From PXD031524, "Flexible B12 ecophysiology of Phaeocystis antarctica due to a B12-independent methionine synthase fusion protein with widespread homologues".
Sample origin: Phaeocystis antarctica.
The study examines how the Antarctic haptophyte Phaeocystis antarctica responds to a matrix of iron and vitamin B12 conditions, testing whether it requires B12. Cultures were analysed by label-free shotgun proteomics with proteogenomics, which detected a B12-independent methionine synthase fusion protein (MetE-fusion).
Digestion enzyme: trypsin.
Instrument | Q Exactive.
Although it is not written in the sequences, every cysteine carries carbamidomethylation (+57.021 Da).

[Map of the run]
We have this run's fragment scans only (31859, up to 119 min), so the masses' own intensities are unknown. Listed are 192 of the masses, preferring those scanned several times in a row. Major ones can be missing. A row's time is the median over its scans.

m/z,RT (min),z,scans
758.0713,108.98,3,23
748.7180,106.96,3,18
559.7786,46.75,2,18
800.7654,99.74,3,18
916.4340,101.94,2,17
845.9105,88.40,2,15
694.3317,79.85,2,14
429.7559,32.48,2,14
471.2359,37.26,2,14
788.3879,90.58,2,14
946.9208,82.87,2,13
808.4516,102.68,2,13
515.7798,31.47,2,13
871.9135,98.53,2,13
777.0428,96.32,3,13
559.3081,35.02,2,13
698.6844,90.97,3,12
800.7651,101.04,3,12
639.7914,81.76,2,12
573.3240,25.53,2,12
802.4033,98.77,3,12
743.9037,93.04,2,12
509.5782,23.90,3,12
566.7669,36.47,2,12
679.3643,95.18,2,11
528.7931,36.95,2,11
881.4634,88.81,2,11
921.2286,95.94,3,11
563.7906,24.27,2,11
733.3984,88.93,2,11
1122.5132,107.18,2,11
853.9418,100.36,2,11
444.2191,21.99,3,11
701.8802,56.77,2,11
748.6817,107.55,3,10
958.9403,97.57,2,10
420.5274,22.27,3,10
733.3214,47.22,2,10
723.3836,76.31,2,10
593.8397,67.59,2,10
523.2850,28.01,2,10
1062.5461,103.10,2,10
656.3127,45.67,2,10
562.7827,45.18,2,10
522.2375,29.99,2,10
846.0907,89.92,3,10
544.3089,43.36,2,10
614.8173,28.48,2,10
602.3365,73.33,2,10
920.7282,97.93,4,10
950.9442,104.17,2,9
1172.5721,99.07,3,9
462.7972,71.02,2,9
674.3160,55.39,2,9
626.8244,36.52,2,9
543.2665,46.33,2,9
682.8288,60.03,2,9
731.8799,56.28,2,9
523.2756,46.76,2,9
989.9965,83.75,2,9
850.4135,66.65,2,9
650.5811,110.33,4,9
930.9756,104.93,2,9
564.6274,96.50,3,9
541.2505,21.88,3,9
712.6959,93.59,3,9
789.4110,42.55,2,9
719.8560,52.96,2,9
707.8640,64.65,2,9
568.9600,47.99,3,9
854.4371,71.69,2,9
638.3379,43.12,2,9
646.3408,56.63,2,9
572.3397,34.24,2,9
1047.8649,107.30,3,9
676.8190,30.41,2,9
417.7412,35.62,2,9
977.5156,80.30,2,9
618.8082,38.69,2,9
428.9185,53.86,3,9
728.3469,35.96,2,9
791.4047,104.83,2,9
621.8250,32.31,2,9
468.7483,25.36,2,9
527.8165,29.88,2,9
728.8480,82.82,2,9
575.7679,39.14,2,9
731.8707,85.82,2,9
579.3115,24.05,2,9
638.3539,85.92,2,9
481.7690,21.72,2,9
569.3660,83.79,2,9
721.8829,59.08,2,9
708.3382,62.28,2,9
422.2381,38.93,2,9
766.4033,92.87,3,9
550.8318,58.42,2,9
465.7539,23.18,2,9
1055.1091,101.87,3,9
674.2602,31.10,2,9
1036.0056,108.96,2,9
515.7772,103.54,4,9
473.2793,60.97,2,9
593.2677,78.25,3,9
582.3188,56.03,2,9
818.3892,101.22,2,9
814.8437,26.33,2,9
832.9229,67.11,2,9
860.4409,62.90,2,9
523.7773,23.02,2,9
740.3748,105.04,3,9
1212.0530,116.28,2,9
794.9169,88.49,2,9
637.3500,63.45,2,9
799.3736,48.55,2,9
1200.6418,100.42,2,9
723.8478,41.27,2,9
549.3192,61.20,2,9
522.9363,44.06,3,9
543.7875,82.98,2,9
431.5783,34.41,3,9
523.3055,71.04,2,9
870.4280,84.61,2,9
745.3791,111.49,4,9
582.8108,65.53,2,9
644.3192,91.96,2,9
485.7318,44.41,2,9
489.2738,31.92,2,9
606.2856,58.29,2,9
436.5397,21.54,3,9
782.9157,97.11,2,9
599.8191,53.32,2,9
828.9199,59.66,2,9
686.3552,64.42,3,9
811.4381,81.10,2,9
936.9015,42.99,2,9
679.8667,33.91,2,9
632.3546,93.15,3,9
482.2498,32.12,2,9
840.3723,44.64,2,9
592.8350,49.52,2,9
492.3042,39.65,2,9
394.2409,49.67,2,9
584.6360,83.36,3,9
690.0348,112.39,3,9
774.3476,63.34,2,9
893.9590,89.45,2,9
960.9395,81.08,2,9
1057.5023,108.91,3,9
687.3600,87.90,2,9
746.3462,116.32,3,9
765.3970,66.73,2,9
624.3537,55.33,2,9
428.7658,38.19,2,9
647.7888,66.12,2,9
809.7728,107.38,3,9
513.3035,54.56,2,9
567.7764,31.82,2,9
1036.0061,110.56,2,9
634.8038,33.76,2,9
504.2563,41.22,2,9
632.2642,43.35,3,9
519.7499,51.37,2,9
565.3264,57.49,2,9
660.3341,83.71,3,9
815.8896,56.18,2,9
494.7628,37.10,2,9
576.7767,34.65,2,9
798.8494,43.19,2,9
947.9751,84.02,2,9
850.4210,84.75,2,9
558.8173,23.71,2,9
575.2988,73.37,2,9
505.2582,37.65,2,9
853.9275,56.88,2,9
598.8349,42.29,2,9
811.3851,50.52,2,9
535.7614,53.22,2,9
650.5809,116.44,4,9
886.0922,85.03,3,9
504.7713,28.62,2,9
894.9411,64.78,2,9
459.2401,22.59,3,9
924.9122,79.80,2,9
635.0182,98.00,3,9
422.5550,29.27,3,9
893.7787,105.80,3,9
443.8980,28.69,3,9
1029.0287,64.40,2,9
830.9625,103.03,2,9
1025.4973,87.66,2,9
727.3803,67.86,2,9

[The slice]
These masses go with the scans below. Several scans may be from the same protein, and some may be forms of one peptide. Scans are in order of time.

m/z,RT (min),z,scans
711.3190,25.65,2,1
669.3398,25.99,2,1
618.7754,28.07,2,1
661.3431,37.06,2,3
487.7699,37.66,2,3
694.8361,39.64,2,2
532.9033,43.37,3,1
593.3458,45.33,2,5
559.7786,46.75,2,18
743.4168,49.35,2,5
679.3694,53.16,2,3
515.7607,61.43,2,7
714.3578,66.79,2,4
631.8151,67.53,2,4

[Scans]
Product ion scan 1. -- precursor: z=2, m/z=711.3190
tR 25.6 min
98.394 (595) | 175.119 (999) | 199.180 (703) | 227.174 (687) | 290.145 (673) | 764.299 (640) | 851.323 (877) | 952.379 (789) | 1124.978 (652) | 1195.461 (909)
Top candidate: LLDQTSAAGCDDR [99%]
From: Uncharacterized protein (PANT1444_LOCUS12114, A0A7S0ER68)
Ions assigned: 175.119 y1, 290.145 y2, 764.299 y7, 851.323 y8, 952.379 y9, 1195.461 y11, 227.174 b2, 199.180 a2

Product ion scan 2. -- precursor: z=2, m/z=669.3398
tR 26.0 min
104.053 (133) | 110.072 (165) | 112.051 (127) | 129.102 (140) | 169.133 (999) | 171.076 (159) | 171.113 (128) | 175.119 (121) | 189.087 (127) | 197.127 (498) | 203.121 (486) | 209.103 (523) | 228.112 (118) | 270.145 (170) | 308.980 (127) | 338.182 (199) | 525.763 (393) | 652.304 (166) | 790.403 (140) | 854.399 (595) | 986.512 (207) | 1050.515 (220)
Top candidate: STVPVTTAASM(ox)TR [90%]
From: UDP-glucose 6-dehydrogenase (PANT1444_LOCUS1727, A0A7S0DZY5)
Ions assigned: 175.119 y1, 652.304 y6, 854.399 y8, 1050.515 y10, 525.763 y10^2+, 189.087 b2, 790.403 y8-64, 171.076 b2-18, 270.145 b3-18, 104.053 immonium M

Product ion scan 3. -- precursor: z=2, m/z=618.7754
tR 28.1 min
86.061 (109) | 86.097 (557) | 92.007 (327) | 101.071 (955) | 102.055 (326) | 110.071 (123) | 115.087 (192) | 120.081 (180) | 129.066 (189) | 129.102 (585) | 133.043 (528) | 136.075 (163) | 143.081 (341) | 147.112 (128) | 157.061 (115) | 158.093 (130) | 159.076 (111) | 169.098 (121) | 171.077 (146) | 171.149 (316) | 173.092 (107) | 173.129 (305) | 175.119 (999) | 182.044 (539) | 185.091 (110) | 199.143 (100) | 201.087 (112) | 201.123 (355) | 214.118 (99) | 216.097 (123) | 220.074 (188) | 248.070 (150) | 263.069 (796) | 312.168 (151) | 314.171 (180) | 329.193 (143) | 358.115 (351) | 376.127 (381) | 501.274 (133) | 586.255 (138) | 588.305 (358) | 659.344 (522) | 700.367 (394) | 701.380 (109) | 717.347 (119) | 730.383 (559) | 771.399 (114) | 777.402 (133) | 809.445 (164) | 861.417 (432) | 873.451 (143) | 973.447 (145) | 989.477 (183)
Top candidate: CSQMAAANLDR [99%]
From: Uncharacterized protein (PANT1444_LOCUS19374, A0A7S0NE89)
Ions assigned: 175.119 y1, 588.305 y5, 659.344 y6, 730.383 y7, 861.417 y8, 989.477 y9, 248.070 b2, 376.127 b3, 158.093 y1-17, 358.115 b3-18, 133.043 a1, 220.074 a2, 214.118 internal-AAA, 86.097 immonium L/I, 101.071 immonium Q

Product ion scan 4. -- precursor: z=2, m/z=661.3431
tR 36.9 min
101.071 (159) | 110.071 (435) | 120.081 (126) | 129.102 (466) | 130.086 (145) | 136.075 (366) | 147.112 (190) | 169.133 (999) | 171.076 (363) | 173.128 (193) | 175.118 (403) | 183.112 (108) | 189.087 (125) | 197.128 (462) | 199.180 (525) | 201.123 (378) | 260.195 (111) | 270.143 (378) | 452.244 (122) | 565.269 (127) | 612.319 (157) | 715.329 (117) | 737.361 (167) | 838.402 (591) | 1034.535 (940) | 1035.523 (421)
Against scan 2, this peptide measures about 15.99 Da lighter. Recurring here: scan 2's b2 and y1. Moved by the same mass: that scan's y8 to 838.402, y10 to 1034.535.
Top candidate: STVPVTTAASMTR [99%]
From: UDP-glucose 6-dehydrogenase (PANT1444_LOCUS1727, A0A7S0DZY5)
Ions assigned: 175.118 y1, 565.269 y5, 737.361 y7, 838.402 y8, 1034.535 y10, 189.087 b2, 171.076 b2-18, 270.143 b3-18

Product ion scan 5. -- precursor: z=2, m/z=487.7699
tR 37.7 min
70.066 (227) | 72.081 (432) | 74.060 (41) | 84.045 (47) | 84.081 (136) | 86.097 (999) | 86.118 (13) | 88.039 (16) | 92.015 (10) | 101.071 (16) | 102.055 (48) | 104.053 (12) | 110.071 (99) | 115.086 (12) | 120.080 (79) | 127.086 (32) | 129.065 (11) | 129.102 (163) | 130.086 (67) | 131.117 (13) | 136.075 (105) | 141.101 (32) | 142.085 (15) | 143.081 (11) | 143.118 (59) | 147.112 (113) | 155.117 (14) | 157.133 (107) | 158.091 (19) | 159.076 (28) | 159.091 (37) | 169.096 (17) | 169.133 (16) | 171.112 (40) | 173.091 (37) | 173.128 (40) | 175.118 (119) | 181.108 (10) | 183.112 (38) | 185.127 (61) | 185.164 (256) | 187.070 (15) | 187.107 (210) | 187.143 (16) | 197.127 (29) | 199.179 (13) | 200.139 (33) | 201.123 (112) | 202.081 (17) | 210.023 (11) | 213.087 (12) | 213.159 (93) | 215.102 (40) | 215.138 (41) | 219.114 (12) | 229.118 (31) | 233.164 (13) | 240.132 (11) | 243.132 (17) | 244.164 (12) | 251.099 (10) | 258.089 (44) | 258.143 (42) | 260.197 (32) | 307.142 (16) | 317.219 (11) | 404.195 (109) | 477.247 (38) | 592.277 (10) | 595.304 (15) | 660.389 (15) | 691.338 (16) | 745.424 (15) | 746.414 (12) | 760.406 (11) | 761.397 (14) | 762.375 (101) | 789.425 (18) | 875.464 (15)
Top candidate: VLAVDCGIK [99%]
From: Carbamoyl phosphate synthase ATP-binding domain-containing protein (PANT1444_LOCUS1868, A0A7S0DZ91)
Ions assigned: 147.112 y1, 260.197 y2, 317.219 y3, 477.247 y4, 592.277 y5, 691.338 y6, 762.375 y7, 875.464 y8, 213.159 b2, 129.102 y1-18, 130.086 y1-17, 185.164 a2, 143.118 internal-AV-28, 157.133 internal-LA-28, 171.112 internal-AV, 185.127 internal-LA, 187.107 internal-VD-28, 215.102 internal-VD, 72.081 immonium V, 84.081 immonium K-17, 86.097 immonium L/I, 88.039 immonium D

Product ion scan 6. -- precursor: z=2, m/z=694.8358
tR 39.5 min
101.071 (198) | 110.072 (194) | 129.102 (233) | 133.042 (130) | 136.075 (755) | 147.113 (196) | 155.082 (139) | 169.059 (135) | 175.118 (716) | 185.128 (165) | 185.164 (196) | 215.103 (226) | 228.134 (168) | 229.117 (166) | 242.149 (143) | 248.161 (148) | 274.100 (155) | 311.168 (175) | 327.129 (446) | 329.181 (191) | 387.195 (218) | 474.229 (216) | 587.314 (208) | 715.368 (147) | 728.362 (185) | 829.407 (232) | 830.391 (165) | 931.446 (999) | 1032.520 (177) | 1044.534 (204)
Top candidate: EGSAITDQLSPDR [99%]
From: UDP-glucose 6-dehydrogenase (PANT1444_LOCUS1727, A0A7S0DZY5)
Ions assigned: 175.118 y1, 387.195 y3, 474.229 y4, 587.314 y5, 715.368 y6, 830.391 y7, 931.446 y8, 1044.534 y9, 274.100 b3, 169.059 b2-18, 327.129 b4-18, 185.128 internal-AI, 242.149 internal-QL, 311.168 internal-QLS-18, 329.181 internal-QLS, 101.071 immonium Q

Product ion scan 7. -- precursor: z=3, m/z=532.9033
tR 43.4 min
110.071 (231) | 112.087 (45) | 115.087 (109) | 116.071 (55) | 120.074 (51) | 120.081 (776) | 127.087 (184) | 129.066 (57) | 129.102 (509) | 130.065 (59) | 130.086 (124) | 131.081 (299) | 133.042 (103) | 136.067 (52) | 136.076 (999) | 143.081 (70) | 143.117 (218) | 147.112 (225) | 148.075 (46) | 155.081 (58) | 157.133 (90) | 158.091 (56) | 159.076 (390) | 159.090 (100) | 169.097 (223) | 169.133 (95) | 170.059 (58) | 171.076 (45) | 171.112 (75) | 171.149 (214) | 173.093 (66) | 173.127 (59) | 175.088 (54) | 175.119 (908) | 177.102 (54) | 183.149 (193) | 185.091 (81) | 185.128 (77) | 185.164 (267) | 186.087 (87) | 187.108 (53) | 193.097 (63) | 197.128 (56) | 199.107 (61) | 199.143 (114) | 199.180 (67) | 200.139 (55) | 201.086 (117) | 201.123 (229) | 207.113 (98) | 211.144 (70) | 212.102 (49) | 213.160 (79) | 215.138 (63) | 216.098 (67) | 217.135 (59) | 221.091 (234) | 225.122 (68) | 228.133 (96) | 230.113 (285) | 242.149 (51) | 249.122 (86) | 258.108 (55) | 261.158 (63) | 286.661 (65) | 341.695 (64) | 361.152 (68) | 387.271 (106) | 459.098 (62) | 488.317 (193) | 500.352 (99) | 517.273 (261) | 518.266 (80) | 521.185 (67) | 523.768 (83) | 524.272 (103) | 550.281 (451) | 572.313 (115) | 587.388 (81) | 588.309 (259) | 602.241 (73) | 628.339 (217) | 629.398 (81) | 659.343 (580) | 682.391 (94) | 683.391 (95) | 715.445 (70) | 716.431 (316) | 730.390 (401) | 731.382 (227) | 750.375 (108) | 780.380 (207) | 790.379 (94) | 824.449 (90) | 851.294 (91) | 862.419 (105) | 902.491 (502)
Against scan 3, the neutral mass is about 360.15 Da heavier. Recurring here: that scan's y1, y5, y6 and y7.
Top candidate: SAAMCSQMAAANLDR [99%]
From: Uncharacterized protein (PANT1444_LOCUS19374, A0A7S0NE89)
Ions assigned: 175.119 y1, 517.273 y4, 588.309 y5, 659.343 y6, 730.390 y7, 159.076 b2, 230.113 b3, 361.152 b4, 521.185 b5, 158.091 y1-17, 212.102 b3-18, 131.081 a2, 112.087 immonium R-17, 133.042 immonium C(cam)

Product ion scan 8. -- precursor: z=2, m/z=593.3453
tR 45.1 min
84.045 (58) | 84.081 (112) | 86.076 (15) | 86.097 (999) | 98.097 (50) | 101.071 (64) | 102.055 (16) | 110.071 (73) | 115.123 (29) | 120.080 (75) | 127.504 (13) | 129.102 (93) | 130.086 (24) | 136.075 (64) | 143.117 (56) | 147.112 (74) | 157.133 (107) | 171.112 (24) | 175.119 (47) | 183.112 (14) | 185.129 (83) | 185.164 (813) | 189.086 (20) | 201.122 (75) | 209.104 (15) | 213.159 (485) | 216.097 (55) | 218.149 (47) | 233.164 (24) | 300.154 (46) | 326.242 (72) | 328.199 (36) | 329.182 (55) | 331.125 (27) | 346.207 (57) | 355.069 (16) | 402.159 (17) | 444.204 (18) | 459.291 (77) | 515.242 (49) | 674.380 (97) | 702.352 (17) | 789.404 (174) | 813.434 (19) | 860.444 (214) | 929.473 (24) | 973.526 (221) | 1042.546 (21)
Top candidate: LVLADSQLQAK [99%]
From: Uncharacterized protein (PANT1444_LOCUS19374, A0A7S0NE89)
Ions assigned: 147.112 y1, 218.149 y2, 346.207 y3, 459.291 y4, 674.380 y6, 789.404 y7, 860.444 y8, 973.526 y9, 213.159 b2, 326.242 b3, 129.102 y1-18, 130.086 y1-17, 201.122 y2-17, 328.199 y3-18, 329.182 y3-17, 185.164 a2, 157.133 internal-LA-28, 185.129 internal-LA, 216.097 internal-SQ, 300.154 internal-LAD, 331.125 internal-DSQ, 402.159 internal-ADSQ, 444.204 internal-DSQL, 84.045 immonium Q-17, 84.081 immonium K-17, 86.097 immonium L/I, 101.071 immonium Q

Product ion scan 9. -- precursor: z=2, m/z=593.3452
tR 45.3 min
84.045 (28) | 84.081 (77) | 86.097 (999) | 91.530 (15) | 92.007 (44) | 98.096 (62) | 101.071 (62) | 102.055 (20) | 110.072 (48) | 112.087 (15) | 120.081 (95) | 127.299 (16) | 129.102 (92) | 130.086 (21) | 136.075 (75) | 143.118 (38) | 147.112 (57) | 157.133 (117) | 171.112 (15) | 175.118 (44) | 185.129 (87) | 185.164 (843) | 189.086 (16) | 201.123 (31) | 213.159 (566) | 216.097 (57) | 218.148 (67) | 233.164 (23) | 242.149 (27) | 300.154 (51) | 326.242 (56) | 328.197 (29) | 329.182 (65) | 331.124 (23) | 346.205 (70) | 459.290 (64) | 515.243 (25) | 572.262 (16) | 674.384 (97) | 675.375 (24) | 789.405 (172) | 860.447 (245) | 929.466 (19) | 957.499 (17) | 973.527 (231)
The same precursor as scan 8 and at about the same time. Shared peaks include that scan's y1, y2, y3, y4, y6, y7, y8 and y9.
Top candidate: LVLADSQLQAK [99%]
From: Uncharacterized protein (PANT1444_LOCUS19374, A0A7S0NE89)
Ions assigned: 147.112 y1, 218.148 y2, 346.205 y3, 459.290 y4, 674.384 y6, 789.405 y7, 860.447 y8, 973.527 y9, 213.159 b2, 326.242 b3, 129.102 y1-18, 130.086 y1-17, 201.123 y2-17, 328.197 y3-18, 329.182 y3-17, 185.164 a2, 157.133 internal-LA-28, 185.129 internal-LA, 216.097 internal-SQ, 242.149 internal-QL, 300.154 internal-LAD, 331.124 internal-DSQ, 84.045 immonium Q-17, 84.081 immonium K-17, 86.097 immonium L/I, 101.071 immonium Q

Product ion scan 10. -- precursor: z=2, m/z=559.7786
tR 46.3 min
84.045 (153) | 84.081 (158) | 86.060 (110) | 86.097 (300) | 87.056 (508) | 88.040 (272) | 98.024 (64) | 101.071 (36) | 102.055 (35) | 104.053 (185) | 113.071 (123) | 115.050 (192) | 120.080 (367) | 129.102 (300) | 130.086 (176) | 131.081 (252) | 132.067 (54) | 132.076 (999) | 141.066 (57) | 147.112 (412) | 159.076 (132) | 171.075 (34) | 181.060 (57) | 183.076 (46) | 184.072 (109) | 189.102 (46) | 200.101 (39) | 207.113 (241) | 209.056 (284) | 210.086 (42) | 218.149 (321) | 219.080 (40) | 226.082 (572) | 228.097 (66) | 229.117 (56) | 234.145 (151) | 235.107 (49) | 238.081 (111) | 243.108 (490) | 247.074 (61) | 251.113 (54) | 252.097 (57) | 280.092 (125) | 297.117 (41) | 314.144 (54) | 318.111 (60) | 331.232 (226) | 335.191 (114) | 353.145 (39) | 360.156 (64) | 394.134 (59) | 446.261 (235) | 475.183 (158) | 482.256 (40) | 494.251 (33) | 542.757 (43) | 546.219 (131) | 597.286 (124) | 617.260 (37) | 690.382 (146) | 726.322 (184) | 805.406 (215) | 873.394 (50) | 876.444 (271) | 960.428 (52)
Top candidate: NQADMIDLAK [99%]
From: Uncharacterized protein (PANT1444_LOCUS19374, A0A7S0NE89)
Ions assigned: 147.112 y1, 218.149 y2, 331.232 y3, 446.261 y4, 690.382 y6, 805.406 y7, 876.444 y8, 243.108 b2, 314.144 b3, 129.102 y1-18, 130.086 y1-17, 226.082 b2-17, 297.117 b3-17, 87.056 a1, 200.101 internal-QA, 219.080 internal-DM-28, 229.117 internal-ID, 247.074 internal-DM, 318.111 internal-ADM, 360.156 internal-DMI, 475.183 internal-DMID, 84.045 immonium Q-17, 84.081 immonium K-17, 86.097 immonium L/I, 88.040 immonium D, 101.071 immonium Q, 104.053 immonium M

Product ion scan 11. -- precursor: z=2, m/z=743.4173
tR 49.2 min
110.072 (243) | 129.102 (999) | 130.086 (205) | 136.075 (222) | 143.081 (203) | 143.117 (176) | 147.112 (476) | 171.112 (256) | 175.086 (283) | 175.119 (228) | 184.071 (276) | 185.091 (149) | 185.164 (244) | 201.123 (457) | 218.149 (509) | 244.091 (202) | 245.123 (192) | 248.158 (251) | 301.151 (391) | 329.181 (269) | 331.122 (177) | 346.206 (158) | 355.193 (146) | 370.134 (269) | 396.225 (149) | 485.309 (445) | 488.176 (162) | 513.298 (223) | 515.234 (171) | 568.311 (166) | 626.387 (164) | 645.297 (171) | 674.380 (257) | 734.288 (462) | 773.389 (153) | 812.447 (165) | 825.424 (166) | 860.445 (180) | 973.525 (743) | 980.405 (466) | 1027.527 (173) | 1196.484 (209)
Relative to scan 8, this peptide measures about 300.14 Da heavier. The peaks in common include scan 8's y1, y2, y3, y6, y8 and y9. Moved by the same mass: scan 8's b2 to 513.298 (b5 here), b3 to 626.387 (b6 here).
Top candidate: KGDLVLADSQLQAK [99%]
From: Uncharacterized protein (PANT1444_LOCUS19374, A0A7S0NE89)
Ions assigned: 147.112 y1, 218.149 y2, 346.206 y3, 674.380 y6, 860.445 y8, 973.525 y9, 301.151 b3, 513.298 b5, 626.387 b6, 812.447 b8, 1027.527 b10, 129.102 y1-18, 130.086 y1-17, 201.123 y2-17, 329.181 y3-17, 396.225 b4-18, 485.309 a5, 331.122 internal-DSQ

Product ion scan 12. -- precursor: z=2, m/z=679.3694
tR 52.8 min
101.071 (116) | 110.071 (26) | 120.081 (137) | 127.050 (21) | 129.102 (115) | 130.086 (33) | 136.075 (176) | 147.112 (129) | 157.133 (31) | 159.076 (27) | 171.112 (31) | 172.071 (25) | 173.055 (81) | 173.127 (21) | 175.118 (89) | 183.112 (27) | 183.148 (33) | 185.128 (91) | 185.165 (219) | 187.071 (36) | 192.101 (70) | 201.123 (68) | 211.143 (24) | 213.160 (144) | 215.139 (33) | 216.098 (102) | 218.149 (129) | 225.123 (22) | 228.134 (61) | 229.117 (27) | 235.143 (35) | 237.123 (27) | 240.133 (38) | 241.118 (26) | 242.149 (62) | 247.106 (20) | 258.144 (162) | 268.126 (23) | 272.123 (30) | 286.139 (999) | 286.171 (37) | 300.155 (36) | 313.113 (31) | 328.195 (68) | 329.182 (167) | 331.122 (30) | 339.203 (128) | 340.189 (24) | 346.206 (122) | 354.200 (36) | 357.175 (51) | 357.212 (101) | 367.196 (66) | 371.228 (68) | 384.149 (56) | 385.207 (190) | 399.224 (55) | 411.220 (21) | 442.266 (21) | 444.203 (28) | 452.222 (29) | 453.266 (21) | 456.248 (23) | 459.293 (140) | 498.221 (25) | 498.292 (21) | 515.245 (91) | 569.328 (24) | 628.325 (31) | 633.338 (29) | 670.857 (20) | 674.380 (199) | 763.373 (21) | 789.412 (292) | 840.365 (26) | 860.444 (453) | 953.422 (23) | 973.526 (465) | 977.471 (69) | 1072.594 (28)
Relative to scan 11, this peptide measures about 128.10 Da lighter. Shared peaks include that scan's y1, y2, y3, y6, y8 and y9. Moved by the same mass: scan 11's b3 to 173.055 (b2 here), b5 to 385.207 (b4 here), b6 to 498.292 (b5 here).
Top candidate: GDLVLADSQLQAK [99%]
From: Uncharacterized protein (PANT1444_LOCUS19374, A0A7S0NE89)
Ions assigned: 147.112 y1, 218.149 y2, 346.206 y3, 459.293 y4, 674.380 y6, 789.412 y7, 860.444 y8, 973.526 y9, 1072.594 y10, 173.055 b2, 286.139 b3, 385.207 b4, 498.292 b5, 569.328 b6, 129.102 y1-18, 130.086 y1-17, 201.123 y2-17, 328.195 y3-18, 329.182 y3-17, 442.266 y4-17, 268.126 b3-18, 367.196 b4-18, 258.144 a3, 357.212 a4, 670.857 prec-17^2+, 157.133 internal-LA-28, 159.076 internal-AD-28, 185.128 internal-LA, 185.165 internal-LV-28, 187.071 internal-AD, 213.160 internal-LV, 216.098 internal-SQ, 229.117 internal-DL, 242.149 internal-QL, 300.155 internal-LAD, 313.113 internal-DSQ-18, 331.122 internal-DSQ, 399.224 internal-VLAD, 101.071 immonium Q

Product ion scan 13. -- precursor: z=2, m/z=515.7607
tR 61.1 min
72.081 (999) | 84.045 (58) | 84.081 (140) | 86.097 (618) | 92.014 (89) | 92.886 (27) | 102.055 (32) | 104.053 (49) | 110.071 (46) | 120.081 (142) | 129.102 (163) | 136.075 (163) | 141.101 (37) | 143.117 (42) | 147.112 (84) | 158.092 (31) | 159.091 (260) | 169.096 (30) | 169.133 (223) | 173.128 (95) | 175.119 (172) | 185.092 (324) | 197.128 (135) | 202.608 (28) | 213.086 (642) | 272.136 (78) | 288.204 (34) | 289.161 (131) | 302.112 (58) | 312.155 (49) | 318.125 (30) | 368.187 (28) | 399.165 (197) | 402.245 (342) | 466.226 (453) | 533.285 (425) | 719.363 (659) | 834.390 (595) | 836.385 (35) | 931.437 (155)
Top candidate: unidentified

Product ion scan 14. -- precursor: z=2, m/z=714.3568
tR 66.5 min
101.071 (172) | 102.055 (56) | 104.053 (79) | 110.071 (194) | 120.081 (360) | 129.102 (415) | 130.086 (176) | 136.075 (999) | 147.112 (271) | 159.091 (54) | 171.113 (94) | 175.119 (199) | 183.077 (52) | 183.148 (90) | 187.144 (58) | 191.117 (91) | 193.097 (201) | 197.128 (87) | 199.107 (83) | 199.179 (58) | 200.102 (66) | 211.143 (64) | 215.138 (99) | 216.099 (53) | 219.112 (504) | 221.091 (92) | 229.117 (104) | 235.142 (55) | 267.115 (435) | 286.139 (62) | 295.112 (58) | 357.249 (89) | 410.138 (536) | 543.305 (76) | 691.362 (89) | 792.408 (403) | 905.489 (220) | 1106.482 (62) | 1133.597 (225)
Top candidate: YMDLITSQDTLK [99%]
From: Clathrin/coatomer adaptor adaptin-like N-terminal domain-containing protein (PANT1444_LOCUS19258, A0A7S0NE38)
Ions assigned: 147.112 y1, 691.362 y6, 792.408 y7, 905.489 y8, 1133.597 y10, 295.112 b2, 410.138 b3, 129.102 y1-18, 130.086 y1-17, 267.115 a2, 187.144 internal-IT-28, 197.128 internal-IT-18, 215.138 internal-IT, 216.099 internal-SQ, 229.117 internal-DL, 101.071 immonium Q, 104.053 immonium M, 136.075 immonium Y

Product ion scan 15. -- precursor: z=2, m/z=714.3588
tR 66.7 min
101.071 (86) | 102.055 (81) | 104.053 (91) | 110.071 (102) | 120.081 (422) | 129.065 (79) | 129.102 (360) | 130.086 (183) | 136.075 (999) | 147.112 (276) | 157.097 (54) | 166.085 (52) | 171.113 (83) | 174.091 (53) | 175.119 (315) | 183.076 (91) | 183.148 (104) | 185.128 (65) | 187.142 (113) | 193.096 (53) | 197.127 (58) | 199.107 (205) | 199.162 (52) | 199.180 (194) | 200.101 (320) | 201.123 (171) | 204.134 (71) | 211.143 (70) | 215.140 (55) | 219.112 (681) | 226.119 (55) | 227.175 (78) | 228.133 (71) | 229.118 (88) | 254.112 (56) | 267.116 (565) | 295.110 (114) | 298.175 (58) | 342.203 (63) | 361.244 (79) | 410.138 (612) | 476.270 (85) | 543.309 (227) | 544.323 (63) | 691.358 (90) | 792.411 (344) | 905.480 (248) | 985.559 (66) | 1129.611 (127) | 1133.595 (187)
Same precursor as scan 14 and at about the same time. The peaks in common include scan 14's b2, b3, y1, y6, y7, y8 and y10.
Top candidate: YMDLITSQDTLK [99%]
From: Clathrin/coatomer adaptor adaptin-like N-terminal domain-containing protein (PANT1444_LOCUS19258, A0A7S0NE38)
Ions assigned: 147.112 y1, 361.244 y3, 476.270 y4, 691.358 y6, 792.411 y7, 905.480 y8, 1133.595 y10, 295.110 b2, 410.138 b3, 129.102 y1-18, 130.086 y1-17, 267.116 a2, 187.142 internal-IT-28, 197.127 internal-IT-18, 199.180 internal-LI-28, 201.123 internal-DL-28, 215.140 internal-IT, 227.175 internal-LI, 229.118 internal-DL, 342.203 internal-DLI, 101.071 immonium Q, 104.053 immonium M, 136.075 immonium Y

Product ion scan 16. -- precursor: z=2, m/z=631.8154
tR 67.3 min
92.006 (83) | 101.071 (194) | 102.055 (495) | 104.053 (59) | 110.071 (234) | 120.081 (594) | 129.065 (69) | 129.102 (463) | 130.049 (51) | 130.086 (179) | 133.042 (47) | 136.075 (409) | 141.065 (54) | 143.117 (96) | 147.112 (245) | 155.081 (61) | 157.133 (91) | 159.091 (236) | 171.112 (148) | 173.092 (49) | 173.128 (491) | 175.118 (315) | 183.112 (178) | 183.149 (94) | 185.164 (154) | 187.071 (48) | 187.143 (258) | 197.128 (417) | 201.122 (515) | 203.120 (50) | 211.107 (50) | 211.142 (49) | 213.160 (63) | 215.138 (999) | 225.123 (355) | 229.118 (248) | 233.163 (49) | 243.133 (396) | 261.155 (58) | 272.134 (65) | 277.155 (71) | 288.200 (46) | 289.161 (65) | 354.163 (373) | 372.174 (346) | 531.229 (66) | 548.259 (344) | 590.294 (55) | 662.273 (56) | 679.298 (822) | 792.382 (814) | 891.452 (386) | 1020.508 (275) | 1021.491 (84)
Top candidate: ELEVLMMQNR [99%]
From: Ribosomal protein L32 (PANT1444_LOCUS13770, A0A7S0EVQ0)
Ions assigned: 175.118 y1, 289.161 y2, 548.259 y4, 679.298 y5, 792.382 y6, 891.452 y7, 243.133 b2, 372.174 b3, 272.134 y2-17, 531.229 y4-17, 662.273 y5-17, 225.123 b2-18, 354.163 b3-18, 102.055 a1, 215.138 a2, 185.164 internal-VL-28, 201.122 internal-EV-28, 211.107 internal-EV-18, 213.160 internal-VL, 229.118 internal-EV, 101.071 immonium Q, 104.053 immonium M

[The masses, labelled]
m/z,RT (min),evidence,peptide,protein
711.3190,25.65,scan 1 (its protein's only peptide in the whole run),LLDQTSAAGCDDR,Uncharacterized protein (A0A7S0ER68) (rests on one peptide)
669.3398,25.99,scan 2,STVPVTTAASM(ox)TR,UDP-glucose 6-dehydrogenase (A0A7S0DZY5)
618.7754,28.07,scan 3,CSQMAAANLDR,Uncharacterized protein (A0A7S0NE89)
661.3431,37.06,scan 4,STVPVTTAASMTR,UDP-glucose 6-dehydrogenase (A0A7S0DZY5)
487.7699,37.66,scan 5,VLAVDCGIK,Carbamoyl phosphate synthase ATP-binding domain-containing protein (A0A7S0DZ91)
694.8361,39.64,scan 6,EGSAITDQLSPDR,UDP-glucose 6-dehydrogenase (A0A7S0DZY5)
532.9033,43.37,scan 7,SAAMCSQMAAANLDR,Uncharacterized protein (A0A7S0NE89)
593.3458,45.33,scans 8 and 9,LVLADSQLQAK,Uncharacterized protein (A0A7S0NE89)
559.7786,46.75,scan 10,NQADMIDLAK,Uncharacterized protein (A0A7S0NE89)
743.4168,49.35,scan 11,KGDLVLADSQLQAK,Uncharacterized protein (A0A7S0NE89)
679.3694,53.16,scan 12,GDLVLADSQLQAK,Uncharacterized protein (A0A7S0NE89)
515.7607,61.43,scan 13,unassigned,-
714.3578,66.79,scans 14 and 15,YMDLITSQDTLK,Clathrin/coatomer adaptor adaptin-like N-terminal domain-containing protein (A0A7S0NE38)
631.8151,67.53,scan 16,ELEVLMMQNR,Ribosomal protein L32 (A0A7S0EVQ0)

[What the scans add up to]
- Scans 2, 4 and 6: 2 peptides of UDP-glucose 6-dehydrogenase (PANT1444_LOCUS1727, A0A7S0DZY5). These scans cover residues 141-153 and 174-186 of its 540 residues.
- Scans 3, 7, 8, 9, 10, 11 and 12: 6 peptides of Uncharacterized protein (PANT1444_LOCUS19374, A0A7S0NE89). These scans cover residues 46-59, 73-87 and 120-129 of its 167 residues.